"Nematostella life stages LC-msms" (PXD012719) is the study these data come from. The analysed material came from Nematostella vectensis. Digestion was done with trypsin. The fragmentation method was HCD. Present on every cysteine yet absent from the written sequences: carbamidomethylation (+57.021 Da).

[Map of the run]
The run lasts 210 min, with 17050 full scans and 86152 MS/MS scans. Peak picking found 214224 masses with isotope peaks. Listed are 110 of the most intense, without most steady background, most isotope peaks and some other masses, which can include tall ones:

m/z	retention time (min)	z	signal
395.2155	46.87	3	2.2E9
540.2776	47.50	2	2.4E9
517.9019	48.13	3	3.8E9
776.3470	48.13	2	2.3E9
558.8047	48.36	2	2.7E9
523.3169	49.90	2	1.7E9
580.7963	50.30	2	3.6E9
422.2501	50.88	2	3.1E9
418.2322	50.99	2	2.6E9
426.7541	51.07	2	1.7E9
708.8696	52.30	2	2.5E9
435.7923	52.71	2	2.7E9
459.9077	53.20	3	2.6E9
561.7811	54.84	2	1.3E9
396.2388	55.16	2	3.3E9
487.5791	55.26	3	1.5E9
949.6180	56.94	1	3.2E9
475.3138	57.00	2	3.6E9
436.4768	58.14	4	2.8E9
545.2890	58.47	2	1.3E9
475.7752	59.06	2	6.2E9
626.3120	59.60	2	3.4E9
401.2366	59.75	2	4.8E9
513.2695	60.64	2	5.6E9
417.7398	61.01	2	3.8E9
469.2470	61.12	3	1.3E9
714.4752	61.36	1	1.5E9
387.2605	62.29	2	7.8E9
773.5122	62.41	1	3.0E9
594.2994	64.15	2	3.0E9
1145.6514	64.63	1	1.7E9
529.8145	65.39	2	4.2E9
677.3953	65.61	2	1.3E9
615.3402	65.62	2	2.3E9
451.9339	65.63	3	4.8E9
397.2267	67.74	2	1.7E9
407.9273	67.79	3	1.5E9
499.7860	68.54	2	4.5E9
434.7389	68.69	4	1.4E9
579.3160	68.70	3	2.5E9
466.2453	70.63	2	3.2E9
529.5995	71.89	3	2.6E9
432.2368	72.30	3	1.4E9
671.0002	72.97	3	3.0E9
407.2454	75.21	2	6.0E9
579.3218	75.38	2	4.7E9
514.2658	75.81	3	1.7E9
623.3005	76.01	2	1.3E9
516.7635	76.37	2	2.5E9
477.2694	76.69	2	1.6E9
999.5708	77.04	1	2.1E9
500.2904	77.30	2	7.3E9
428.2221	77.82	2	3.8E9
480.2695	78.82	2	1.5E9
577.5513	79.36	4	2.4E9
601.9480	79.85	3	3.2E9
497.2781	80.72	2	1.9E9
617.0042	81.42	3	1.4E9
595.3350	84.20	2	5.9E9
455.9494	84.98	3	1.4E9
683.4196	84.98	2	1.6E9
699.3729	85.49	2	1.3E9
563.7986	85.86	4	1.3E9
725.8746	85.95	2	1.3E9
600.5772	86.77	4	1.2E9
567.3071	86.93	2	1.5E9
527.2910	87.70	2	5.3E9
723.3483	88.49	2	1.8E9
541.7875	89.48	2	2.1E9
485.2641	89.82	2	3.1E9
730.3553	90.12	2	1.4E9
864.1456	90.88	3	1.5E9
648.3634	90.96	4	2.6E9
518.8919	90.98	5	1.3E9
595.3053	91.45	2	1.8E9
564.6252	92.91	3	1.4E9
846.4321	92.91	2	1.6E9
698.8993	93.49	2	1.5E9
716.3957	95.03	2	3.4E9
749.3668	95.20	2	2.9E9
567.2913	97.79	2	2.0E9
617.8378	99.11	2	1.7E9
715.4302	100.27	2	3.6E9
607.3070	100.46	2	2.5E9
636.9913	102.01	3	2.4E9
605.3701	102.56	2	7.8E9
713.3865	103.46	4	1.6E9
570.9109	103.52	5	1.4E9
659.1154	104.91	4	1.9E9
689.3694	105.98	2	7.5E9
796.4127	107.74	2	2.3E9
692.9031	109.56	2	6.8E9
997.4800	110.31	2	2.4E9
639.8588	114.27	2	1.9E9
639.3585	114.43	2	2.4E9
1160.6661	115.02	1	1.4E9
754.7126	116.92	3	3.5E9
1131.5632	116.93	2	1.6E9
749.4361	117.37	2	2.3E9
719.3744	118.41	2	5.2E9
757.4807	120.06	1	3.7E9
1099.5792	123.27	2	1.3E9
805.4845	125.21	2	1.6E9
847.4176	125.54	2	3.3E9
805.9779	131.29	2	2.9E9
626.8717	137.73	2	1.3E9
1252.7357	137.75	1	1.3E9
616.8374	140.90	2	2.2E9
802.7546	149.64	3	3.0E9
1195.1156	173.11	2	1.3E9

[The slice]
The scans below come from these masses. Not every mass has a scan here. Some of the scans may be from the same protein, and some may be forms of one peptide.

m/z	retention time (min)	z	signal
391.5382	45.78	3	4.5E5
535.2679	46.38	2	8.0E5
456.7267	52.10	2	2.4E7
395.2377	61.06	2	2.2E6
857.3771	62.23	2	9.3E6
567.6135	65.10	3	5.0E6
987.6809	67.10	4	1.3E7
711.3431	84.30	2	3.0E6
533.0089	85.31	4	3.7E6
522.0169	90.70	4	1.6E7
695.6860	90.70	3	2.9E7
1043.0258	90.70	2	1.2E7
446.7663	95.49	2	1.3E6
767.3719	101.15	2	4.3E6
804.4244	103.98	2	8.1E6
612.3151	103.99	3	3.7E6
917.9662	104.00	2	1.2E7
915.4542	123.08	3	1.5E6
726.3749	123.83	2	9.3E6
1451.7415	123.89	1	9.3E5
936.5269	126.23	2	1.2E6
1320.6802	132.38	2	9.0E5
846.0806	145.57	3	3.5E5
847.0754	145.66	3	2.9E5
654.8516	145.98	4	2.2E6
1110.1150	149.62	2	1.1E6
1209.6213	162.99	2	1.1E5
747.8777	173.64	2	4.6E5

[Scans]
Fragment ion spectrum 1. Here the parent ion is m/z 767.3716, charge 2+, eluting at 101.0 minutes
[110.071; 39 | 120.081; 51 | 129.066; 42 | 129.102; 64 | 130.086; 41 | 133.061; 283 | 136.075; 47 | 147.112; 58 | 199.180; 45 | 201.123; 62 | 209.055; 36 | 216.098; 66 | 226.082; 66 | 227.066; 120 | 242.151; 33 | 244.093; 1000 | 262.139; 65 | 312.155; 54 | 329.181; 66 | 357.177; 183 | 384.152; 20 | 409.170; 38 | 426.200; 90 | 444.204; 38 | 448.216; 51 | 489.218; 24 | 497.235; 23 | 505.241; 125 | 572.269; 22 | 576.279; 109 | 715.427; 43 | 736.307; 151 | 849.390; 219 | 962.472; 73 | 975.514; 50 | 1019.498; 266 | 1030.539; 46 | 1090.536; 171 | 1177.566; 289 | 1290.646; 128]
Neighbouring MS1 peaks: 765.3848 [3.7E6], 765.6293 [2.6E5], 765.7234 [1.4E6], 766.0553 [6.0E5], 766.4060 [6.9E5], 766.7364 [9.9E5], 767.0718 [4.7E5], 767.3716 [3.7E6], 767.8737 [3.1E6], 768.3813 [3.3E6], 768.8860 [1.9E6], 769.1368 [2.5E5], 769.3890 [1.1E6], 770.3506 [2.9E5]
Sequence: DQLSAGIICAGWDK, probability 0.99
Protein: Proteasome subunit beta (NEMVEDRAFT_v1g101124, A7S1L2)
Labelled peaks:
[110.071; 39 ? | 120.081; 51 ? | 129.066; 42 int AG | 129.102; 64 y1-H2O | 130.086; 41 y1-NH3 | 133.061; 283 ? | 136.075; 47 ? | 147.112; 58 y1 | 199.180; 45 ? | 201.123; 62 int LS | 209.055; 36 ? | 216.098; 66 a2 | 226.082; 66 b2-H2O | 227.066; 120 b2-NH3 | 242.151; 33 int QL | 244.093; 1000 b2 | 262.139; 65 y2 | 312.155; 54 ? | 329.181; 66 a3 | 357.177; 183 b3 | 384.152; 20 ? | 409.170; 38 ? | 426.200; 90 b4-H2O | 444.204; 38 b4 | 448.216; 51 y3 | 489.218; 24 ? | 497.235; 23 b5-H2O | 505.241; 125 y4 | 572.269; 22 b6 | 576.279; 109 y5 | 715.427; 43 ? | 736.307; 151 y6 | 849.390; 219 y7 | 962.472; 73 y8 | 975.514; 50 ? | 1019.498; 266 y9 | 1030.539; 46 ? | 1090.536; 171 y10 | 1177.566; 289 y11 | 1290.646; 128 y12]

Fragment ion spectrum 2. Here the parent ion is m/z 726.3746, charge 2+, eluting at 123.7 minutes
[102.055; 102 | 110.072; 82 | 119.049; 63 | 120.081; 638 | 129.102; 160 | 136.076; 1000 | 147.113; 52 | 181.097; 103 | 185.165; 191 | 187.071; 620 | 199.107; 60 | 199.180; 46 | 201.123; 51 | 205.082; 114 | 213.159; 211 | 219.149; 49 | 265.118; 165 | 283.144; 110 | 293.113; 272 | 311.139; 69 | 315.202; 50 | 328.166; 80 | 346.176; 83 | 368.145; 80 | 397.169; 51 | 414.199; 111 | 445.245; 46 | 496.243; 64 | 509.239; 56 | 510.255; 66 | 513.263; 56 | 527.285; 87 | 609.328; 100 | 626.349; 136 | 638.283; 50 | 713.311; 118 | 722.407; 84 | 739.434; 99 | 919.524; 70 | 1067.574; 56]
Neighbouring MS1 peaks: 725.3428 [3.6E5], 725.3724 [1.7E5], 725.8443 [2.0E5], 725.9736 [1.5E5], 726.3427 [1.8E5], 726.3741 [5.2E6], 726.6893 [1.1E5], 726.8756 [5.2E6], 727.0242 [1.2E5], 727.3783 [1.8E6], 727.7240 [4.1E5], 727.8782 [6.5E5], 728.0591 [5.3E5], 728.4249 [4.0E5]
Sequence: VILGNELPTFYEG, probability 0.90
Protein: Proteasome subunit beta (NEMVEDRAFT_v1g101124, A7S1L2)
Labelled peaks:
[102.055; 102 Imm-E | 110.072; 82 ? | 119.049; 63 ? | 120.081; 638 Imm-F | 129.102; 160 ? | 136.076; 1000 Imm-Y | 147.113; 52 ? | 181.097; 103 int PT-H2O | 185.165; 191 a2 | 187.071; 620 y2-H2O | 199.107; 60 int PT | 199.180; 46 ? | 201.123; 51 ? | 205.082; 114 y2 | 213.159; 211 b2 | 219.149; 49 ? | 265.118; 165 int YE-CO | 283.144; 110 int FY-CO | 293.113; 272 int YE | 311.139; 69 int FY | 315.202; 50 ? | 328.166; 80 int PTF-H2O | 346.176; 83 int PTF | 368.145; 80 y3 | 397.169; 51 ? | 414.199; 111 int LGNE | 445.245; 46 ? | 496.243; 64 ? | 509.239; 56 int PTFY | 510.255; 66 ? | 513.263; 56 ? | 527.285; 87 ? | 609.328; 100 b6-NH3 | 626.349; 136 b6 | 638.283; 50 int PTFYE | 713.311; 118 y6 | 722.407; 84 b7-NH3 | 739.434; 99 b7 | 919.524; 70 b9-H2O | 1067.574; 56 b10-NH3]

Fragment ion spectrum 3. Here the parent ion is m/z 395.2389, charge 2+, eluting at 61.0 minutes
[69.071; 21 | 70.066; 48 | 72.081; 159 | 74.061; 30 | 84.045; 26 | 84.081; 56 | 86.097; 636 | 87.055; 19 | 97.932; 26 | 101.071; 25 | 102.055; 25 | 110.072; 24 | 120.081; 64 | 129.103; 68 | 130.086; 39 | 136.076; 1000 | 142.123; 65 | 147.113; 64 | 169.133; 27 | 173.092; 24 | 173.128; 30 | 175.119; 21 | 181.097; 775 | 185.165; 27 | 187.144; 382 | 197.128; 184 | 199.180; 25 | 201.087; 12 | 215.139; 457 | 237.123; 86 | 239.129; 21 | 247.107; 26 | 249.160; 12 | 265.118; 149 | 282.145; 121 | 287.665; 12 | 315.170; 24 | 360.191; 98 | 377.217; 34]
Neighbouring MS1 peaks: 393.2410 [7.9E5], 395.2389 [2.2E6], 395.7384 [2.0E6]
Sequence: unknown

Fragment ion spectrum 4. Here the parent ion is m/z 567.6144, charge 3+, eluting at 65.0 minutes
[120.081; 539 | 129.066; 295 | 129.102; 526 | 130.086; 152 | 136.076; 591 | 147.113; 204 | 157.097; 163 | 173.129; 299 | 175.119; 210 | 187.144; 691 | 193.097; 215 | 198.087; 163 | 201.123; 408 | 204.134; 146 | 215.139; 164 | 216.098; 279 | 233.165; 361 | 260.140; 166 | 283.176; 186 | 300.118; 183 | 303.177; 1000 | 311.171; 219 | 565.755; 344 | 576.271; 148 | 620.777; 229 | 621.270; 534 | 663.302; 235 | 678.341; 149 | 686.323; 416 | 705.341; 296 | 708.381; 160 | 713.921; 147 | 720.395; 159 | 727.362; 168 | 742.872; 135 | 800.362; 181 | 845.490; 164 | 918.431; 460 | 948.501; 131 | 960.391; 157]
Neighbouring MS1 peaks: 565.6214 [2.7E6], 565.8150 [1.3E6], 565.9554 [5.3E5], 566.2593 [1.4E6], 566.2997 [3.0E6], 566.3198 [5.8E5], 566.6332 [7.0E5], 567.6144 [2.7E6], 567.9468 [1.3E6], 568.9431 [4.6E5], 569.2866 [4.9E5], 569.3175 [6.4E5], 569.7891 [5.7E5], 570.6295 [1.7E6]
Sequence: GASLLQGLCHSGTDQR selected as M+1, probability 0.99
Protein: Mitochondrial fission 1 protein (NEMVEDRAFT_v1g214369, A7SM21)
Labelled peaks:
[120.081; 539 ? | 129.066; 295 b2 | 129.102; 526 ? | 130.086; 152 ? | 136.076; 591 ? | 147.113; 204 ? | 157.097; 163 ? | 173.129; 299 ? | 175.119; 210 y1 | 187.144; 691 ? | 193.097; 215 ? | 198.087; 163 b3-H2O | 201.123; 408 ? | 204.134; 146 ? | 215.139; 164 ? | 216.098; 279 b3 | 233.165; 361 ? | 260.140; 166 ? | 283.176; 186 ? | 300.118; 183 ? | 303.177; 1000 y2 | 311.171; 219 b4-H2O | 565.755; 344 y10++ | 576.271; 148 y5 | 620.777; 229 y11-H2O++ | 621.270; 534 y11-NH3++ | 663.302; 235 y6 | 678.341; 149 ? | 686.323; 416 y12++ | 705.341; 296 ? | 708.381; 160 ? | 713.921; 147 ? | 720.395; 159 ? | 727.362; 168 ? | 742.872; 135 y13++ | 800.362; 181 y7 | 845.490; 164 ? | 918.431; 460 ? | 948.501; 131 ? | 960.391; 157 y8]

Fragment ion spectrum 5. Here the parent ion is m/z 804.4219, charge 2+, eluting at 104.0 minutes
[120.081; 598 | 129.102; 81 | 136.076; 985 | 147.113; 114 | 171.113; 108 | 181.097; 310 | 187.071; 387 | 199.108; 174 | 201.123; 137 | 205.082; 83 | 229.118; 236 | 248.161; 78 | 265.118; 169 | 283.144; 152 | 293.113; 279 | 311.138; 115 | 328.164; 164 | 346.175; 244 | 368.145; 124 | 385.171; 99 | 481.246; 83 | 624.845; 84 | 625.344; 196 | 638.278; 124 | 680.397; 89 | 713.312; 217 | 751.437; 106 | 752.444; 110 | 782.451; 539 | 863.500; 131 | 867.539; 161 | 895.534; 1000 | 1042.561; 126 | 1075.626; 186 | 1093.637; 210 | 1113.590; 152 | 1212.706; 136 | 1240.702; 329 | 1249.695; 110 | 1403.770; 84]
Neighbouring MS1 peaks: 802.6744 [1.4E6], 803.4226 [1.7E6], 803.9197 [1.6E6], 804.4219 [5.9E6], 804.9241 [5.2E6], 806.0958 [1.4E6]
Against scan 2, the neutral mass is about 156.09 Da heavier. The peaks in common include scan 2's y2, y3 and y6. Moved by the same mass: scan 2's b6 to 782.451 (b7 here), b7 to 895.534 (b8 here).
Sequence: RVILGNELPTFYEG, probability 0.90
Protein: Proteasome subunit beta (NEMVEDRAFT_v1g101124, A7S1L2)
Labelled peaks:
[120.081; 598 Imm-F | 129.102; 81 ? | 136.076; 985 Imm-Y | 147.113; 114 ? | 171.113; 108 int LG | 181.097; 310 int PT-H2O | 187.071; 387 y2-H2O | 199.108; 174 int PT | 201.123; 137 ? | 205.082; 83 y2 | 229.118; 236 ? | 248.161; 78 ? | 265.118; 169 int YE-CO | 283.144; 152 int FY-CO | 293.113; 279 int YE | 311.138; 115 int FY | 328.164; 164 int PTF-H2O | 346.175; 244 int PTF | 368.145; 124 y3 | 385.171; 99 ? | 481.246; 83 ? | 624.845; 84 ? | 625.344; 196 ? | 638.278; 124 int PTFYE | 680.397; 89 ? | 713.312; 217 y6 | 751.437; 106 ? | 752.444; 110 ? | 782.451; 539 b7 | 863.500; 131 ? | 867.539; 161 a8 | 895.534; 1000 b8 | 1042.561; 126 ? | 1075.626; 186 b10-H2O | 1093.637; 210 b10 | 1113.590; 152 ? | 1212.706; 136 a11 | 1240.702; 329 b11 | 1249.695; 110 ? | 1403.770; 84 b12]

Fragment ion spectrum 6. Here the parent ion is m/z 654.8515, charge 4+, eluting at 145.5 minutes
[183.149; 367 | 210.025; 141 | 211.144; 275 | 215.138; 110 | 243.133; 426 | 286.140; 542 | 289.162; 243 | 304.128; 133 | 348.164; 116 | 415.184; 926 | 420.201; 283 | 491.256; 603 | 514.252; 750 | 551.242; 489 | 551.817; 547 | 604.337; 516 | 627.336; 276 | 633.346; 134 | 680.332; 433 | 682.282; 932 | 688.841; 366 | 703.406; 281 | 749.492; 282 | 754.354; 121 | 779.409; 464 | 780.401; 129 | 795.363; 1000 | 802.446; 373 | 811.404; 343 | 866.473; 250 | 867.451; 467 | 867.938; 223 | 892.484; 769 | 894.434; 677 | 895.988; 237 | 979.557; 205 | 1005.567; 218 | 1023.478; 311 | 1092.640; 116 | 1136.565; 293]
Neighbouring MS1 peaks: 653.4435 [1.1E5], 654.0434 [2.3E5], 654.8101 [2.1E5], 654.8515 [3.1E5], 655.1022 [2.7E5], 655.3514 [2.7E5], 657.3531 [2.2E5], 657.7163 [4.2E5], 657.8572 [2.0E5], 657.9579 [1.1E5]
Sequence: QSNVHFIPYAVHMILYVLNTTR, probability 0.90
Protein: E3 ubiquitin-protein ligase UBR4 (NEMVEDRAFT_v1g183554, A7RYW5)
Labelled peaks:
[183.149; 367 ? | 210.025; 141 ? | 211.144; 275 ? | 215.138; 110 ? | 243.133; 426 ? | 286.140; 542 ? | 289.162; 243 ? | 304.128; 133 ? | 348.164; 116 b6-H2O++ | 415.184; 926 ? | 420.201; 283 ? | 491.256; 603 y4 | 514.252; 750 ? | 551.242; 489 ? | 551.817; 547 ? | 604.337; 516 y5 | 627.336; 276 ? | 633.346; 134 ? | 680.332; 433 ? | 682.282; 932 ? | 688.841; 366 b12-NH3++ | 703.406; 281 y6 | 749.492; 282 ? | 754.354; 121 b13-NH3++ | 779.409; 464 ? | 780.401; 129 ? | 795.363; 1000 ? | 802.446; 373 ? | 811.404; 343 ? | 866.473; 250 y7 | 867.451; 467 b15-NH3++ | 867.938; 223 ? | 892.484; 769 ? | 894.434; 677 ? | 895.988; 237 y15++ | 979.557; 205 y8 | 1005.567; 218 ? | 1023.478; 311 ? | 1092.640; 116 y9 | 1136.565; 293 ?]

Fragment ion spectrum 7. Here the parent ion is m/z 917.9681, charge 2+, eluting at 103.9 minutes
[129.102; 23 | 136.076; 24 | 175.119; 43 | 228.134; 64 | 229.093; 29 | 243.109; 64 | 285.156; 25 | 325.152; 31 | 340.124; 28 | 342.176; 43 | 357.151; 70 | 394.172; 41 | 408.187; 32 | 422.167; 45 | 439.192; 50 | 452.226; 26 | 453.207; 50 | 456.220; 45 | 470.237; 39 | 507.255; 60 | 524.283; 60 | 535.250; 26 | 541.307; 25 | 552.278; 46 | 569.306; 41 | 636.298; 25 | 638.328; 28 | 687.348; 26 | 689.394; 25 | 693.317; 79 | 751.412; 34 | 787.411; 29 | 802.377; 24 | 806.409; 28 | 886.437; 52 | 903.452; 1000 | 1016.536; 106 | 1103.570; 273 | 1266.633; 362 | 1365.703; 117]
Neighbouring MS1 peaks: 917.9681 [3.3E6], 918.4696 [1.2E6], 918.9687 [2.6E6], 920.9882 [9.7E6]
Sequence: LNGGQVYSIPLGGMCIR, probability 0.99
Protein: Proteasome subunit beta (NEMVEDRAFT_v1g101124, A7S1L2)
Labelled peaks:
[129.102; 23 ? | 136.076; 24 Imm-Y | 175.119; 43 y1 | 228.134; 64 b2 | 229.093; 29 int NGG | 243.109; 64 int GGQ | 285.156; 25 b3 | 325.152; 31 b4-NH3 | 340.124; 28 ? | 342.176; 43 b4 | 357.151; 70 int NGGQ | 394.172; 41 ? | 408.187; 32 ? | 422.167; 45 ? | 439.192; 50 ? | 452.226; 26 y8++ | 453.207; 50 b5-NH3 | 456.220; 45 ? | 470.237; 39 b5 | 507.255; 60 ? | 524.283; 60 ? | 535.250; 26 ? | 541.307; 25 a6 | 552.278; 46 ? | 569.306; 41 b6 | 636.298; 25 y5 | 638.328; 28 ? | 687.348; 26 ? | 689.394; 25 ? | 693.317; 79 y6 | 751.412; 34 ? | 787.411; 29 ? | 802.377; 24 b8-NH3 | 806.409; 28 y7 | 886.437; 52 ? | 903.452; 1000 y8 | 1016.536; 106 y9 | 1103.570; 273 y10 | 1266.633; 362 y11 | 1365.703; 117 y12]

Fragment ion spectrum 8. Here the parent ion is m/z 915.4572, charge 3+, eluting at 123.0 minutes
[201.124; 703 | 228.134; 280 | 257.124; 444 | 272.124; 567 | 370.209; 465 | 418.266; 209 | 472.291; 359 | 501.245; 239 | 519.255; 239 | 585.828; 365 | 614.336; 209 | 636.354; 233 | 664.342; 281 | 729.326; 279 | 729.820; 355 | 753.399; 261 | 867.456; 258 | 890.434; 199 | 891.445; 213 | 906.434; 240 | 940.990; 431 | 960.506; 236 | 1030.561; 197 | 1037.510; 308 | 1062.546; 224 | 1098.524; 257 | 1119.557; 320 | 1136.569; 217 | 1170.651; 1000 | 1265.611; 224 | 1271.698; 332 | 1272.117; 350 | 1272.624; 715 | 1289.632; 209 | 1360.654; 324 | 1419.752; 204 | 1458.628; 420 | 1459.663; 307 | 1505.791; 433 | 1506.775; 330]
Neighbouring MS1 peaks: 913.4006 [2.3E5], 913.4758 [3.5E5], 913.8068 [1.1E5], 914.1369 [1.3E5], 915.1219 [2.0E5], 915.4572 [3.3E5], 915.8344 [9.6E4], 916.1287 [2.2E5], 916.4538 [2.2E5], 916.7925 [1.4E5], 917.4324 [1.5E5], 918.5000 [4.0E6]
Sequence: TVSSMDELFEVSFTPLSESGKPLSR selected as M+1, probability 0.90
Protein: DNA topoisomerase (NEMVEDRAFT_v1g182679, A7RW77)
Labelled peaks:
[201.124; 703 b2 | 228.134; 280 y4-NH3++ | 257.124; 444 ? | 272.124; 567 ? | 370.209; 465 int SGKP | 418.266; 209 ? | 472.291; 359 y4 | 501.245; 239 ? | 519.255; 239 ? | 585.828; 365 y11++ | 614.336; 209 ? | 636.354; 233 y12++ | 664.342; 281 ? | 729.326; 279 ? | 729.820; 355 ? | 753.399; 261 y14++ | 867.456; 258 y16++ | 890.434; 199 ? | 891.445; 213 ? | 906.434; 240 ? | 940.990; 431 y17++ | 960.506; 236 y9 | 1030.561; 197 ? | 1037.510; 308 ? | 1062.546; 224 ? | 1098.524; 257 ? | 1119.557; 320 y20++ | 1136.569; 217 ? | 1170.651; 1000 y11 | 1265.611; 224 ? | 1271.698; 332 y12 | 1272.117; 350 y23++ | 1272.624; 715 y23++ 13C | 1289.632; 209 ? | 1360.654; 324 ? | 1419.752; 204 ? | 1458.628; 420 ? | 1459.663; 307 ? | 1505.791; 433 y14 | 1506.775; 330 ?]

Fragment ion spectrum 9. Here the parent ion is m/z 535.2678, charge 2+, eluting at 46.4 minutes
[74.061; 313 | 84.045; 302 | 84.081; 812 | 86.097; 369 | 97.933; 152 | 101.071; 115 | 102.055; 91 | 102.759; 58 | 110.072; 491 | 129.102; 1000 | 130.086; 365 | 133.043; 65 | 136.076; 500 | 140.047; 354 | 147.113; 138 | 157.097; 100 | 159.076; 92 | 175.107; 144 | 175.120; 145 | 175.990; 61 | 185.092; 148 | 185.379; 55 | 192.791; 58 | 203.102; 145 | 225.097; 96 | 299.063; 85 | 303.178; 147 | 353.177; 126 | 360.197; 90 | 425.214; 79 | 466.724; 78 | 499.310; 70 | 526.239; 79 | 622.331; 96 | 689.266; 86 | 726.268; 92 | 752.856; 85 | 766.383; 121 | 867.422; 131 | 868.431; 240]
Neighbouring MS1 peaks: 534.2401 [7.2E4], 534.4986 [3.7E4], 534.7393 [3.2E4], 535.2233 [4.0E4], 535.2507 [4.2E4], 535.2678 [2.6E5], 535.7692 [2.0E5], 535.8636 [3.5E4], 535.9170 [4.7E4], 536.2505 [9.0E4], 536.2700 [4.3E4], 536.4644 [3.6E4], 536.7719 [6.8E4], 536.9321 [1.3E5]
Sequence: TTTGSYVANR, probability 0.99
Protein: Proteasome subunit beta (NEMVEDRAFT_v1g101124, A7S1L2)
Labelled peaks:
[74.061; 313 a1 | 84.045; 302 ? | 84.081; 812 ? | 86.097; 369 ? | 97.933; 152 ? | 101.071; 115 ? | 102.055; 91 ? | 102.759; 58 ? | 110.072; 491 ? | 129.102; 1000 ? | 130.086; 365 ? | 133.043; 65 ? | 136.076; 500 Imm-Y | 140.047; 354 ? | 147.113; 138 ? | 157.097; 100 ? | 159.076; 92 ? | 175.107; 144 a2 | 175.120; 145 y1 | 175.990; 61 ? | 185.092; 148 b2-H2O | 185.379; 55 ? | 192.791; 58 ? | 203.102; 145 b2 | 225.097; 96 ? | 299.063; 85 ? | 303.178; 147 ? | 353.177; 126 ? | 360.197; 90 y3 | 425.214; 79 y8-H2O++ | 466.724; 78 ? | 499.310; 70 ? | 526.239; 79 ? | 622.331; 96 y5 | 689.266; 86 ? | 726.268; 92 ? | 752.856; 85 ? | 766.383; 121 y7 | 867.422; 131 y8 | 868.431; 240 ?]

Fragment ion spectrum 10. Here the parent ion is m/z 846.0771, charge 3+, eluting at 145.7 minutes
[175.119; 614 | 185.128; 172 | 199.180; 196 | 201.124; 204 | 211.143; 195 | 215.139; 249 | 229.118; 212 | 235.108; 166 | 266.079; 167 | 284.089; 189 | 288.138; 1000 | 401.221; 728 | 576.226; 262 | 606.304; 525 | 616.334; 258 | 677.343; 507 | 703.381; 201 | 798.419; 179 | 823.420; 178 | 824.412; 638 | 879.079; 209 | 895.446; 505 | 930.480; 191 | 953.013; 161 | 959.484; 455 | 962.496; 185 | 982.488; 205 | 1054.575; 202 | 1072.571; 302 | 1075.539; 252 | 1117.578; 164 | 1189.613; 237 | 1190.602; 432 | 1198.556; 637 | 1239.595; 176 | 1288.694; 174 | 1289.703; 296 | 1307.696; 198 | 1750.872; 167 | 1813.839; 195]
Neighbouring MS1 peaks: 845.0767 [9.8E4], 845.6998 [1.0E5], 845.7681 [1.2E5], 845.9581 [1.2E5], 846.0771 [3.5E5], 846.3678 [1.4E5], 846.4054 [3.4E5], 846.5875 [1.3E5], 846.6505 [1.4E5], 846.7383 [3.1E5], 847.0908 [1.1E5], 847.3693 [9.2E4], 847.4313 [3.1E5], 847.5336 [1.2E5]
Sequence: CNGLMPIWGPLVSESAFASCLAR, probability 0.90
Protein: E3 ubiquitin-protein ligase UBR4 (NEMVEDRAFT_v1g183554, A7RYW5)
Labelled peaks:
[175.119; 614 y1 | 185.128; 172 ? | 199.180; 196 ? | 201.124; 204 ? | 211.143; 195 ? | 215.139; 249 ? | 229.118; 212 ? | 235.108; 166 ? | 266.079; 167 ? | 284.089; 189 ? | 288.138; 1000 ? | 401.221; 728 ? | 576.226; 262 b5 | 606.304; 525 y5 | 616.334; 258 ? | 677.343; 507 y6 | 703.381; 201 ? | 798.419; 179 ? | 823.420; 178 ? | 824.412; 638 y7 | 879.079; 209 ? | 895.446; 505 y8 | 930.480; 191 ? | 953.013; 161 ? | 959.484; 455 ? | 962.496; 185 ? | 982.488; 205 y9 | 1054.575; 202 ? | 1072.571; 302 ? | 1075.539; 252 ? | 1117.578; 164 ? | 1189.613; 237 ? | 1190.602; 432 ? | 1198.556; 637 y11 | 1239.595; 176 b11 | 1288.694; 174 ? | 1289.703; 296 ? | 1307.696; 198 ? | 1750.872; 167 y16 | 1813.839; 195 ?]

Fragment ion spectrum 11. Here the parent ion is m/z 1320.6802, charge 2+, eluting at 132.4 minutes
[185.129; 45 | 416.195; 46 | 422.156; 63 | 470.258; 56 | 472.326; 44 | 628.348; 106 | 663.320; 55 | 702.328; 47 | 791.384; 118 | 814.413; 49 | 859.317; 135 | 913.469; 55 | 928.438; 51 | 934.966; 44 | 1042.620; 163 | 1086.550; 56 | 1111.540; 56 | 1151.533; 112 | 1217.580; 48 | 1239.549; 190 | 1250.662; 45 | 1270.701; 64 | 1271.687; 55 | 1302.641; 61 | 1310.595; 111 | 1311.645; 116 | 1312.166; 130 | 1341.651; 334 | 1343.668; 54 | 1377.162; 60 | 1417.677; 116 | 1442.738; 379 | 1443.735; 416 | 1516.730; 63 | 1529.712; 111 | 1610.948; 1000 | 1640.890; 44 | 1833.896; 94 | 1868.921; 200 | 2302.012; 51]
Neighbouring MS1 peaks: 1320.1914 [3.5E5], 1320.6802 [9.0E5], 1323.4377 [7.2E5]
Sequence: LVEEGLIQELVDFNLHQGTAQMR, probability 0.90
Protein: E3 ubiquitin-protein ligase UBR4 (NEMVEDRAFT_v1g183554, A7RYW5)
Labelled peaks:
[185.129; 45 ? | 416.195; 46 ? | 422.156; 63 ? | 470.258; 56 ? | 472.326; 44 ? | 628.348; 106 ? | 663.320; 55 y6 | 702.328; 47 ? | 791.384; 118 y7 | 814.413; 49 ? | 859.317; 135 ? | 913.469; 55 ? | 928.438; 51 y8 | 934.966; 44 y16-H2O++ | 1042.620; 163 ? | 1086.550; 56 ? | 1111.540; 56 ? | 1151.533; 112 ? | 1217.580; 48 ? | 1239.549; 190 ? | 1250.662; 45 ? | 1270.701; 64 ? | 1271.687; 55 ? | 1302.641; 61 y11 | 1310.595; 111 ? | 1311.645; 116 ? | 1312.166; 130 parent-NH3++ | 1341.651; 334 ? | 1343.668; 54 ? | 1377.162; 60 ? | 1417.677; 116 y12 | 1442.738; 379 ? | 1443.735; 416 ? | 1516.730; 63 y13 | 1529.712; 111 ? | 1610.948; 1000 ? | 1640.890; 44 ? | 1833.896; 94 ? | 1868.921; 200 y16-H2O | 2302.012; 51 ?]

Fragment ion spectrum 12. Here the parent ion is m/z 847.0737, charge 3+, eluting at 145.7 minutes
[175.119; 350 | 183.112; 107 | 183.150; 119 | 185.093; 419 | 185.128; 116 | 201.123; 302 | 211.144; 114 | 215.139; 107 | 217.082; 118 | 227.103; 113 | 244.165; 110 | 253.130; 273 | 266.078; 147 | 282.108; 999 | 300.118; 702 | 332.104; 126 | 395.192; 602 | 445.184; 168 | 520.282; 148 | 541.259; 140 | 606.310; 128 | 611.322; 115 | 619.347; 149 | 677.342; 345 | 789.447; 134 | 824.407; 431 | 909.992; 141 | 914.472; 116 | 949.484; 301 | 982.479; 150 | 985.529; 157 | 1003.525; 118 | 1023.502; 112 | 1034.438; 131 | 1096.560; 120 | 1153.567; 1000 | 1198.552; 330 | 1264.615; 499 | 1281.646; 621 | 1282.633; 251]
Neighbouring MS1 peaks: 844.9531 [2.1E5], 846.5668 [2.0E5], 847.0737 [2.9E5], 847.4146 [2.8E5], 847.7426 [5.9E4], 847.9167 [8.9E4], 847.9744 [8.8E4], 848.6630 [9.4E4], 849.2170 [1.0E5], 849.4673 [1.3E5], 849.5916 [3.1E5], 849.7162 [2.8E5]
Sequence: CNGLMPIWGPLVSESAFASCLAR selected as M+3, probability 0.85; else CN[Deamidated]GLMPIWGPLVSESAFASCLAR selected as M+2, probability 0.05
A deamidated peptide is hard to tell from a heavier isotope of the unmodified one.
Protein: E3 ubiquitin-protein ligase UBR4 (NEMVEDRAFT_v1g183554, A7RYW5)
Labelled peaks (best match):
[175.119; 350 y1 | 183.112; 107 ? | 183.150; 119 ? | 185.093; 419 ? | 185.128; 116 ? | 201.123; 302 ? | 211.144; 114 ? | 215.139; 107 ? | 217.082; 118 ? | 227.103; 113 ? | 244.165; 110 ? | 253.130; 273 ? | 266.078; 147 ? | 282.108; 999 ? | 300.118; 702 ? | 332.104; 126 b3 | 395.192; 602 ? | 445.184; 168 b4 | 520.282; 148 ? | 541.259; 140 ? | 606.310; 128 y5 | 611.322; 115 ? | 619.347; 149 ? | 677.342; 345 y6 | 789.447; 134 ? | 824.407; 431 y7 | 909.992; 141 ? | 914.472; 116 ? | 949.484; 301 ? | 982.479; 150 y9 | 985.529; 157 ? | 1003.525; 118 ? | 1023.502; 112 ? | 1034.438; 131 ? | 1096.560; 120 ? | 1153.567; 1000 ? | 1198.552; 330 y11 | 1264.615; 499 ? | 1281.646; 621 ? | 1282.633; 251 ?]

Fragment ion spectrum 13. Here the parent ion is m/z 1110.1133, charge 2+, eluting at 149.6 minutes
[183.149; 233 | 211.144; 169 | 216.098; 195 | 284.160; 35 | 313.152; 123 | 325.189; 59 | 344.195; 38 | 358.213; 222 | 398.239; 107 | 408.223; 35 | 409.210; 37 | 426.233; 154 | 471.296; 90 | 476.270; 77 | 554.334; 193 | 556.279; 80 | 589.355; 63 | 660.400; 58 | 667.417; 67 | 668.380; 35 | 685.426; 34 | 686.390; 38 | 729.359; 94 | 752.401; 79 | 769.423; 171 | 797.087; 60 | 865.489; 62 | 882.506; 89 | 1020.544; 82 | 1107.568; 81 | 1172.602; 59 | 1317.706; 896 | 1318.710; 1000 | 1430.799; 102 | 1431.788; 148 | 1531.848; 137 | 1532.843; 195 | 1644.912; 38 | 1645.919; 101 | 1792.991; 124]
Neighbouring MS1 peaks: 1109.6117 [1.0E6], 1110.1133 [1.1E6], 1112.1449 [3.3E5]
Sequence: no reliable match

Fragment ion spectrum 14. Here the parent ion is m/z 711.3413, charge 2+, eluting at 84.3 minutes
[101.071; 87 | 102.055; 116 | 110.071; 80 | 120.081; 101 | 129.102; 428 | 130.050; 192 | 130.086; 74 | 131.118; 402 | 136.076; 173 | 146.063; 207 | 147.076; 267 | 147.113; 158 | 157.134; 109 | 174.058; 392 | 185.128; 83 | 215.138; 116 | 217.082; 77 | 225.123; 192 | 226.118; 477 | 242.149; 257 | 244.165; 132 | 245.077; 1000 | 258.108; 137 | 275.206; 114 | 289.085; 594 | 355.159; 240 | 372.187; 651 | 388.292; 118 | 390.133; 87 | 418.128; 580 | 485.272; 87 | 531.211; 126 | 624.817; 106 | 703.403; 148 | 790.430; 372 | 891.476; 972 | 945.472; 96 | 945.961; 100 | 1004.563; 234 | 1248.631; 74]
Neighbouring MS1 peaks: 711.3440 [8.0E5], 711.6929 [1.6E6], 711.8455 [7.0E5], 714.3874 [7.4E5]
Sequence: [Acetyl]-MDEITSAEDLKK, probability 0.90
Protein: Mitochondrial fission 1 protein (NEMVEDRAFT_v1g214369, A7SM21)
Labelled peaks:
[101.071; 87 ? | 102.055; 116 Imm-E | 110.071; 80 ? | 120.081; 101 ? | 129.102; 428 y1-H2O | 130.050; 192 ? | 130.086; 74 y1-NH3 | 131.118; 402 ? | 136.076; 173 ? | 146.063; 207 a1 | 147.076; 267 ? | 147.113; 158 y1 | 157.134; 109 ? | 174.058; 392 b1 | 185.128; 83 ? | 215.138; 116 int IT | 217.082; 77 int DE-CO | 225.123; 192 ? | 226.118; 477 ? | 242.149; 257 ? | 244.165; 132 ? | 245.077; 1000 int DE | 258.108; 137 ? | 275.206; 114 y2 | 289.085; 594 b2 | 355.159; 240 ? | 372.187; 651 ? | 388.292; 118 y3 | 390.133; 87 a3 | 418.128; 580 b3 | 485.272; 87 ? | 531.211; 126 b4 | 624.817; 106 y11++ | 703.403; 148 y6 | 790.430; 372 y7 | 891.476; 972 y8 | 945.472; 96 ? | 945.961; 100 ? | 1004.563; 234 y9 | 1248.631; 74 y11]

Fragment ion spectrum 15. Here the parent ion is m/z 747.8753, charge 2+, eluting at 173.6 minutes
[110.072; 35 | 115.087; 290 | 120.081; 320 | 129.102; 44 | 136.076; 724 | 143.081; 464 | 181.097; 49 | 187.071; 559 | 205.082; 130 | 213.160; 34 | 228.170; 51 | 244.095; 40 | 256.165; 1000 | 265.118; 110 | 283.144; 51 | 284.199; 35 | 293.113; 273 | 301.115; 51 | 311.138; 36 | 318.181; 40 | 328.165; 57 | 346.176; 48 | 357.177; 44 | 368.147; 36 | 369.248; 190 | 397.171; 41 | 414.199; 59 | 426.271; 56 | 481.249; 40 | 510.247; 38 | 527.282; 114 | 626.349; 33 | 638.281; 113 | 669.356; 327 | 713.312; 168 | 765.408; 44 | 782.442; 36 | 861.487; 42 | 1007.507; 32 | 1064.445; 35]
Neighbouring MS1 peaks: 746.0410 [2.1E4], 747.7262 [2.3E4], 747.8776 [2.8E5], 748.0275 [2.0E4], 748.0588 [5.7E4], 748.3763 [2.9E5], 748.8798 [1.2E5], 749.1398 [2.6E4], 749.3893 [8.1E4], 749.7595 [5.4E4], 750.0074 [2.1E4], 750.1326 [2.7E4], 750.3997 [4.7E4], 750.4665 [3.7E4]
Relative to scan 2, the neutral mass is about 43.00 Da heavier. Shared peaks include that scan's y2, y3 and y6. Shifted by that mass: that scan's b2 to 256.165, b6 to 669.356, b7 to 782.442.
Sequence: [Carbamyl]-VILGNELPTFYEG, probability 0.90
Protein: Proteasome subunit beta (NEMVEDRAFT_v1g101124, A7S1L2)
Labelled peaks:
[110.072; 35 ? | 115.087; 290 a1 | 120.081; 320 Imm-F | 129.102; 44 ? | 136.076; 724 Imm-Y | 143.081; 464 b1 | 181.097; 49 ? | 187.071; 559 y2-H2O | 205.082; 130 y2 | 213.160; 34 ? | 228.170; 51 a2 | 244.095; 40 int NE | 256.165; 1000 b2 | 265.118; 110 int YE-CO | 283.144; 51 int FY-CO | 284.199; 35 int ILG | 293.113; 273 int YE | 301.115; 51 int GNE | 311.138; 36 int FY | 318.181; 40 ? | 328.165; 57 int PTF-H2O | 346.176; 48 int PTF | 357.177; 44 int NEL | 368.147; 36 y3 | 369.248; 190 b3 | 397.171; 41 ? | 414.199; 59 int LGNE | 426.271; 56 b4 | 481.249; 40 ? | 510.247; 38 ? | 527.282; 114 ? | 626.349; 33 ? | 638.281; 113 int PTFYE | 669.356; 327 b6 | 713.312; 168 y6 | 765.408; 44 b7-NH3 | 782.442; 36 b7 | 861.487; 42 b8-H2O | 1007.507; 32 ? | 1064.445; 35 ?]

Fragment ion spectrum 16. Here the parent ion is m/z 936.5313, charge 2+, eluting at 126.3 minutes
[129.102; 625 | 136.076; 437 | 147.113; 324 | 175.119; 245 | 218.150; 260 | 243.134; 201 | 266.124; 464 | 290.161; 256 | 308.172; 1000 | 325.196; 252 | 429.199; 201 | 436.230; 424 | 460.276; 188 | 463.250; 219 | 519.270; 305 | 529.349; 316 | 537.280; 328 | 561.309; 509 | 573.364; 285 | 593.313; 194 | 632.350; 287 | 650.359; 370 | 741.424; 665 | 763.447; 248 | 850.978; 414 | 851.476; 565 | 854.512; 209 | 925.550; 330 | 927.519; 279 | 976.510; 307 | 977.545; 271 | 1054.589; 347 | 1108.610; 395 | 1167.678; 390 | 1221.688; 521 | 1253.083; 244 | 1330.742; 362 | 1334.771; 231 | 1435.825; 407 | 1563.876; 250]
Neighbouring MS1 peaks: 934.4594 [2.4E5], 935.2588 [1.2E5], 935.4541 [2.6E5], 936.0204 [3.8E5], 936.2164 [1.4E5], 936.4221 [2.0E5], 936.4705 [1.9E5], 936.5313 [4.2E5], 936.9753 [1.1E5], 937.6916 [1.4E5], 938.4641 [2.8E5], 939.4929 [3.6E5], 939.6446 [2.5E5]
Sequence: VAHQTIIMQYILELAK selected as M+1, probability 0.99
Protein: Hsp90 chaperone protein kinase-targeting subunit (NEMVEDRAFT_v1g208718, A7S970)
Labelled peaks:
[129.102; 625 y1-H2O | 136.076; 437 Imm-Y | 147.113; 324 y1 | 175.119; 245 ? | 218.150; 260 y2 | 243.134; 201 int LE | 266.124; 464 int HQ | 290.161; 256 b3-H2O | 308.172; 1000 b3 | 325.196; 252 ? | 429.199; 201 ? | 436.230; 424 b4 | 460.276; 188 y4 | 463.250; 219 ? | 519.270; 305 b5-H2O | 529.349; 316 ? | 537.280; 328 b5 | 561.309; 509 ? | 573.364; 285 y5 | 593.313; 194 b10++ | 632.350; 287 b6-H2O | 650.359; 370 b6 | 741.424; 665 ? | 763.447; 248 b7 | 850.978; 414 y14++ | 851.476; 565 y14++ 13C | 854.512; 209 ? | 925.550; 330 ? | 927.519; 279 parent-NH3++ | 976.510; 307 ? | 977.545; 271 ? | 1054.589; 347 ? | 1108.610; 395 y9 | 1167.678; 390 ? | 1221.688; 521 y10 | 1253.083; 244 ? | 1330.742; 362 ? | 1334.771; 231 y11 | 1435.825; 407 y12 | 1563.876; 250 y13]

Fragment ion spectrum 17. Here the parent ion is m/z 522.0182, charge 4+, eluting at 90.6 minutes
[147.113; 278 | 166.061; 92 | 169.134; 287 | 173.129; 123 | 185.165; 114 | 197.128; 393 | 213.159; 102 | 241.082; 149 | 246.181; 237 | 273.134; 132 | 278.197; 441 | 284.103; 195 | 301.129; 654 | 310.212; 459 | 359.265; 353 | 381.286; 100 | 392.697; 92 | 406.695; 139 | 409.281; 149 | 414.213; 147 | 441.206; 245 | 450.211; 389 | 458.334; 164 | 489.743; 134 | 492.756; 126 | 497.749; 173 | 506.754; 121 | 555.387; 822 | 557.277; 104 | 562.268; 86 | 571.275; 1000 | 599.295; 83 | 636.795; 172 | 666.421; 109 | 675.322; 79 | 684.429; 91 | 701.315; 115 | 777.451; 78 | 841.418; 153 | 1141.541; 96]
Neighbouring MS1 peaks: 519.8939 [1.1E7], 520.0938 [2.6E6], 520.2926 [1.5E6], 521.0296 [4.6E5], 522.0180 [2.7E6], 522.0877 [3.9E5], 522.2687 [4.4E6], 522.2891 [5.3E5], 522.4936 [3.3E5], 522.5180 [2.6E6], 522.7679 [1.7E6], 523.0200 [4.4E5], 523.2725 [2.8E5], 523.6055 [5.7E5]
Sequence: YHLNFHSIEMEEPVLVK, probability 0.99
Protein: Proteasome subunit beta (NEMVEDRAFT_v1g101124, A7S1L2)
Labelled peaks:
[147.113; 278 y1 | 166.061; 92 ? | 169.134; 287 int PV-CO | 173.129; 123 ? | 185.165; 114 int VL-CO | 197.128; 393 int PV | 213.159; 102 int VL | 241.082; 149 ? | 246.181; 237 y2 | 273.134; 132 a2 | 278.197; 441 y5++ | 284.103; 195 ? | 301.129; 654 b2 | 310.212; 459 int PVL | 359.265; 353 y3 | 381.286; 100 ? | 392.697; 92 ? | 406.695; 139 b6++ | 409.281; 149 int PVLV | 414.213; 147 b3 | 441.206; 245 b7-H2O++ | 450.211; 389 b7++ | 458.334; 164 y4 | 489.743; 134 ? | 492.756; 126 ? | 497.749; 173 b8-H2O++ | 506.754; 121 b8++ | 555.387; 822 y5 | 557.277; 104 ? | 562.268; 86 b9-H2O++ | 571.275; 1000 b9++ | 599.295; 83 ? | 636.795; 172 b10++ | 666.421; 109 y6-H2O | 675.322; 79 b5 | 684.429; 91 y6 | 701.315; 115 b11++ | 777.451; 78 ? | 841.418; 153 ? | 1141.541; 96 b9]

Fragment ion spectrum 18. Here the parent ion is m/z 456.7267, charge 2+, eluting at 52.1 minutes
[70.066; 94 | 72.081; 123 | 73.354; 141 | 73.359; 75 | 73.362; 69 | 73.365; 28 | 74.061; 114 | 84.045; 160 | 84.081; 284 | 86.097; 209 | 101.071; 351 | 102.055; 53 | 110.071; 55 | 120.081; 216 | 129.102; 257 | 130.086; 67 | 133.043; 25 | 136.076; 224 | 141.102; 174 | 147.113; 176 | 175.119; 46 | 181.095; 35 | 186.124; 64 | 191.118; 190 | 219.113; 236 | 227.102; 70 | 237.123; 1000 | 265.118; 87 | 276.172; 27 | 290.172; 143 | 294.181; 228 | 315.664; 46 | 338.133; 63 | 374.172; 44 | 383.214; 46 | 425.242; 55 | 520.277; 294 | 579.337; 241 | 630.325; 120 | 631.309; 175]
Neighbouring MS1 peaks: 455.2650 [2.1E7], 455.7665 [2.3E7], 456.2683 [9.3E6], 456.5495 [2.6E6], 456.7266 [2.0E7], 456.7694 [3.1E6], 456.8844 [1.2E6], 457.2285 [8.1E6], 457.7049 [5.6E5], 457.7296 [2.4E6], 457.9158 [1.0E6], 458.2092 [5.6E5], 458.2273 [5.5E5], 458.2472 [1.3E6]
Sequence: not identified

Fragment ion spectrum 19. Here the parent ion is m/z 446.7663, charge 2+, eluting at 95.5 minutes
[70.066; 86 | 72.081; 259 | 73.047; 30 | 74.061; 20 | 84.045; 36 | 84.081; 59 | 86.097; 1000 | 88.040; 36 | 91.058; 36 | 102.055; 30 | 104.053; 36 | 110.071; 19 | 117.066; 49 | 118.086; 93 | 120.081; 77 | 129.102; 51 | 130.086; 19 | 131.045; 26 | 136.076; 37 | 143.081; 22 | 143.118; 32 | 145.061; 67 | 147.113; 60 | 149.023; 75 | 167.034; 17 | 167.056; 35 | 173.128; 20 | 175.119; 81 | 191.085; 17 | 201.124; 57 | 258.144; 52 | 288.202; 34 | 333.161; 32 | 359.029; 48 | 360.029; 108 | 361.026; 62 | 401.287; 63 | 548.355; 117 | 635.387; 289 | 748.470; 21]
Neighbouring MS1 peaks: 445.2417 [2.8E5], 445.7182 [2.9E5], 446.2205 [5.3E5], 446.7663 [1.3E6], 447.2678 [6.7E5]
Sequence: SGLSFLLR, probability 0.99
Protein: E3 ubiquitin-protein ligase UBR4 (NEMVEDRAFT_v1g183554, A7RYW5)
Labelled peaks:
[70.066; 86 ? | 72.081; 259 ? | 73.047; 30 ? | 74.061; 20 ? | 84.045; 36 ? | 84.081; 59 ? | 86.097; 1000 Imm-L/I | 88.040; 36 ? | 91.058; 36 ? | 102.055; 30 ? | 104.053; 36 ? | 110.071; 19 ? | 117.066; 49 a2 | 118.086; 93 ? | 120.081; 77 Imm-F | 129.102; 51 ? | 130.086; 19 ? | 131.045; 26 ? | 136.076; 37 ? | 143.081; 22 ? | 143.118; 32 ? | 145.061; 67 b2 | 147.113; 60 ? | 149.023; 75 ? | 167.034; 17 ? | 167.056; 35 ? | 173.128; 20 int LS-CO | 175.119; 81 y1 | 191.085; 17 ? | 201.124; 57 int LS | 258.144; 52 b3 | 288.202; 34 y2 | 333.161; 32 ? | 359.029; 48 ? | 360.029; 108 ? | 361.026; 62 ? | 401.287; 63 y3 | 548.355; 117 y4 | 635.387; 289 y5 | 748.470; 21 y6]

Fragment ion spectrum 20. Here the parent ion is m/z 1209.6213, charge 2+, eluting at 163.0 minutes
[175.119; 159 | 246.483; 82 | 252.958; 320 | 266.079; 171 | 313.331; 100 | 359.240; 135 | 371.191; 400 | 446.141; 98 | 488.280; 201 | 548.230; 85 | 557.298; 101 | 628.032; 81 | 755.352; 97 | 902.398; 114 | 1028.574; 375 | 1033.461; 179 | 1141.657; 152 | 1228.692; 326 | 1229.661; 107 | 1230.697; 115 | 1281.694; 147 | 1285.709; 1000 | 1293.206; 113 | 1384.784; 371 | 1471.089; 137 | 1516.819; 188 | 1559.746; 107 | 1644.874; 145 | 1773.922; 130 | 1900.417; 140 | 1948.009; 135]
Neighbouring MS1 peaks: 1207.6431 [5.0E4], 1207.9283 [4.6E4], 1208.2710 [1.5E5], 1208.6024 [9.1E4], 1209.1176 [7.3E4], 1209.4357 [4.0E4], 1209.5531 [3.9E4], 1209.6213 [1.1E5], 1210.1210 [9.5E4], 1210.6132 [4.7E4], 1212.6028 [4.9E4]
Sequence: LEQVSSEEMVGSLAENLLEALR selected as M+1, probability 0.99
Protein: E3 ubiquitin-protein ligase UBR4 (NEMVEDRAFT_v1g183554, A7RYW5)
Labelled peaks:
[175.119; 159 y1 | 246.483; 82 ? | 252.958; 320 ? | 266.079; 171 ? | 313.331; 100 ? | 359.240; 135 y3 | 371.191; 400 b3 | 446.141; 98 ? | 488.280; 201 y4 | 548.230; 85 ? | 557.298; 101 b5 | 628.032; 81 ? | 755.352; 97 b7-H2O | 902.398; 114 b8 | 1028.574; 375 y9 | 1033.461; 179 b9 | 1141.657; 152 y10 | 1228.692; 326 y11 | 1229.661; 107 ? | 1230.697; 115 ? | 1281.694; 147 ? | 1285.709; 1000 y12 | 1293.206; 113 ? | 1384.784; 371 y13 | 1471.089; 137 ? | 1516.819; 188 ? | 1559.746; 107 ? | 1644.874; 145 y15 | 1773.922; 130 y16 | 1900.417; 140 ? | 1948.009; 135 ?]

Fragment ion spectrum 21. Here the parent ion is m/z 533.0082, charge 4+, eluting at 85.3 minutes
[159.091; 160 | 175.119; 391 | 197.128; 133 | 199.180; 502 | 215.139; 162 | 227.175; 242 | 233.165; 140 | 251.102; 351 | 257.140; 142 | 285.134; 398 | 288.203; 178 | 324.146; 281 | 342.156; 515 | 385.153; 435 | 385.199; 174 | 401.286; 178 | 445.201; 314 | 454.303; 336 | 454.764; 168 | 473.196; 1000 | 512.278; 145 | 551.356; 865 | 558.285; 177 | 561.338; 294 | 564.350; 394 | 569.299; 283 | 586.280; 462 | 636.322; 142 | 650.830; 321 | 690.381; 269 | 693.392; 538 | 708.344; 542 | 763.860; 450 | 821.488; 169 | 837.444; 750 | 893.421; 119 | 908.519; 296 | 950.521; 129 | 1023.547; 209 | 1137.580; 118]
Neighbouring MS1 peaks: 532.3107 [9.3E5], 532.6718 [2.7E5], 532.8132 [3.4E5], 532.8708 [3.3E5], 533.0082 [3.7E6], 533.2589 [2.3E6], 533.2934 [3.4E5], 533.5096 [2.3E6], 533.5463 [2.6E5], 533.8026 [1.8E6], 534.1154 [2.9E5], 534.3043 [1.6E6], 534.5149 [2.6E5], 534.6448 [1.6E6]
Sequence: HFGMLQDYNDSKEYLLR, probability 0.99
Protein: Hsp90 chaperone protein kinase-targeting subunit (NEMVEDRAFT_v1g208718, A7S970)
Labelled peaks:
[159.091; 160 ? | 175.119; 391 y1 | 197.128; 133 ? | 199.180; 502 int LL-CO | 215.139; 162 ? | 227.175; 242 int LL | 233.165; 140 ? | 251.102; 351 ? | 257.140; 142 a2 | 285.134; 398 b2 | 288.203; 178 y2 | 324.146; 281 b3-H2O | 342.156; 515 b3 | 385.153; 435 ? | 385.199; 174 ? | 401.286; 178 y3 | 445.201; 314 a4 | 454.303; 336 ? | 454.764; 168 y7++ | 473.196; 1000 b4 | 512.278; 145 y8++ | 551.356; 865 ? | 558.285; 177 a5 | 561.338; 294 ? | 564.350; 394 y4 | 569.299; 283 y9++ | 586.280; 462 b5 | 636.322; 142 ? | 650.830; 321 y10++ | 690.381; 269 ? | 693.392; 538 y5 | 708.344; 542 y11++ | 763.860; 450 y12-NH3++ | 821.488; 169 y6 | 837.444; 750 ? | 893.421; 119 ? | 908.519; 296 y7 | 950.521; 129 ? | 1023.547; 209 y8 | 1137.580; 118 y9]

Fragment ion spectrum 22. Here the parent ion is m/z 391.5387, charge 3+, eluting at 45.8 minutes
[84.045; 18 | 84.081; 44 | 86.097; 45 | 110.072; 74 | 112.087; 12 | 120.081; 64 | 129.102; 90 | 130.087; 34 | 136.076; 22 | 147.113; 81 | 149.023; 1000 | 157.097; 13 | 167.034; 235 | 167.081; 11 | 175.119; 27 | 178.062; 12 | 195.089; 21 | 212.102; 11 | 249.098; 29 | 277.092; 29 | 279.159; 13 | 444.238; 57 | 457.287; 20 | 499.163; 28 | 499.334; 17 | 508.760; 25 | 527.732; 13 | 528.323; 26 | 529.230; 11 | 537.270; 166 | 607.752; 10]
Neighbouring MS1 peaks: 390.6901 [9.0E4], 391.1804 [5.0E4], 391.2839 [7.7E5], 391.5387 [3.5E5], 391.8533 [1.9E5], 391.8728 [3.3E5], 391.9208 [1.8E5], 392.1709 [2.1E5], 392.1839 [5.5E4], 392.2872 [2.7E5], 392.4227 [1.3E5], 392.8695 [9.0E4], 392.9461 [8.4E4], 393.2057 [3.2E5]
Sequence: VGEAREELNR, probability 0.90
Protein: ADP-ribosylation factor (NEMVEDRAFT_v1g242285, A7S214)
Labelled peaks:
[84.045; 18 Imm-E-H2O | 84.081; 44 ? | 86.097; 45 Imm-L/I | 110.072; 74 ? | 112.087; 12 Imm-R-NH3 | 120.081; 64 ? | 129.102; 90 a2 | 130.087; 34 ? | 136.076; 22 ? | 147.113; 81 ? | 149.023; 1000 ? | 157.097; 13 b2 | 167.034; 235 ? | 167.081; 11 ? | 175.119; 27 y1 | 178.062; 12 ? | 195.089; 21 ? | 212.102; 11 ? | 249.098; 29 ? | 277.092; 29 ? | 279.159; 13 ? | 444.238; 57 y7++ | 457.287; 20 ? | 499.163; 28 ? | 499.334; 17 ? | 508.760; 25 y8++ | 527.732; 13 ? | 528.323; 26 ? | 529.230; 11 ? | 537.270; 166 y9++ | 607.752; 10 ?]

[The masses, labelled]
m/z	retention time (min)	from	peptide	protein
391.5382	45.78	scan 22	VGEAREELNR	ADP-ribosylation factor (A7S214)
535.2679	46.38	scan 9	TTTGSYVANR	Proteasome subunit beta (A7S1L2)
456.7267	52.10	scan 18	unlabelled	-
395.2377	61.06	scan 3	unlabelled	-
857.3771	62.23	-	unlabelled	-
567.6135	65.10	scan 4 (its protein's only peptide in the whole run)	GASLLQGLCHSGTDQR selected as M+1	Mitochondrial fission 1 protein (A7SM21) (rests on one peptide)
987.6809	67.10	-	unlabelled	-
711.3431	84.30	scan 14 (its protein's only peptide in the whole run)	[Acetyl]-MDEITSAEDLKK	Mitochondrial fission 1 protein (A7SM21) (rests on one peptide)
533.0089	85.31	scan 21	HFGMLQDYNDSKEYLLR	Hsp90 chaperone protein kinase-targeting subunit (A7S970)
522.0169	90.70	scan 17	YHLNFHSIEMEEPVLVK	Proteasome subunit beta (A7S1L2)
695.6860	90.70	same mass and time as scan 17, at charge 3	YHLNFHSIEMEEPVLVK	Proteasome subunit beta (A7S1L2)
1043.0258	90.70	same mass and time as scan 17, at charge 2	YHLNFHSIEMEEPVLVK	Proteasome subunit beta (A7S1L2)
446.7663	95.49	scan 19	SGLSFLLR	E3 ubiquitin-protein ligase UBR4 (A7RYW5)
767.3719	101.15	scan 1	DQLSAGIICAGWDK	Proteasome subunit beta (A7S1L2)
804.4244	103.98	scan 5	RVILGNELPTFYEG	Proteasome subunit beta (A7S1L2)
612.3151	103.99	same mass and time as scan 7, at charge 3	LNGGQVYSIPLGGMCIR	Proteasome subunit beta (A7S1L2)
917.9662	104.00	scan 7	LNGGQVYSIPLGGMCIR	Proteasome subunit beta (A7S1L2)
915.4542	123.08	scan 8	TVSSMDELFEVSFTPLSESGKPLSR selected as M+1	DNA topoisomerase (A7RW77)
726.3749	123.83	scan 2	VILGNELPTFYEG	Proteasome subunit beta (A7S1L2)
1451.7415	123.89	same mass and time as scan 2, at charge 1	VILGNELPTFYEG	Proteasome subunit beta (A7S1L2)
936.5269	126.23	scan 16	VAHQTIIMQYILELAK selected as M+1	Hsp90 chaperone protein kinase-targeting subunit (A7S970)
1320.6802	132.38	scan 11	LVEEGLIQELVDFNLHQGTAQMR	E3 ubiquitin-protein ligase UBR4 (A7RYW5)
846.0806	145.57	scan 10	CNGLMPIWGPLVSESAFASCLAR	E3 ubiquitin-protein ligase UBR4 (A7RYW5)
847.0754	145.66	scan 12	CNGLMPIWGPLVSESAFASCLAR selected as M+3	E3 ubiquitin-protein ligase UBR4 (A7RYW5)
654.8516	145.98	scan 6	QSNVHFIPYAVHMILYVLNTTR	E3 ubiquitin-protein ligase UBR4 (A7RYW5)
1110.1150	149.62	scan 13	unlabelled	-
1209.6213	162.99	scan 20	LEQVSSEEMVGSLAENLLEALR selected as M+1	E3 ubiquitin-protein ligase UBR4 (A7RYW5)
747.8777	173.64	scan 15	[Carbamyl]-VILGNELPTFYEG	Proteasome subunit beta (A7S1L2)

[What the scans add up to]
- Scans 1, 2, 5, 7, 9, 15 and 17: 6 peptides of Proteasome subunit beta (NEMVEDRAFT_v1g101124, A7S1L2). These scans cover residues 17-26, 58-74, 89-119 and 184-197 of its 197 residues.
- Scans 4 and 14: 2 peptides of Mitochondrial fission 1 protein (NEMVEDRAFT_v1g214369, A7SM21). These scans cover residues 1-12 and 50-65 of its 146 residues.
- Scans 6, 10, 11, 12, 19 and 20: 5 peptides of E3 ubiquitin-protein ligase UBR4 (NEMVEDRAFT_v1g183554, A7RYW5). These scans cover residues 317-324, 915-937, 1767-1788, 1933-1955 and 2001-2022 of its 2201 residues.
- Scans 16 and 21: 2 peptides of Hsp90 chaperone protein kinase-targeting subunit (NEMVEDRAFT_v1g208718, A7S970). These scans cover residues 157-173 and 205-220 of its 279 residues.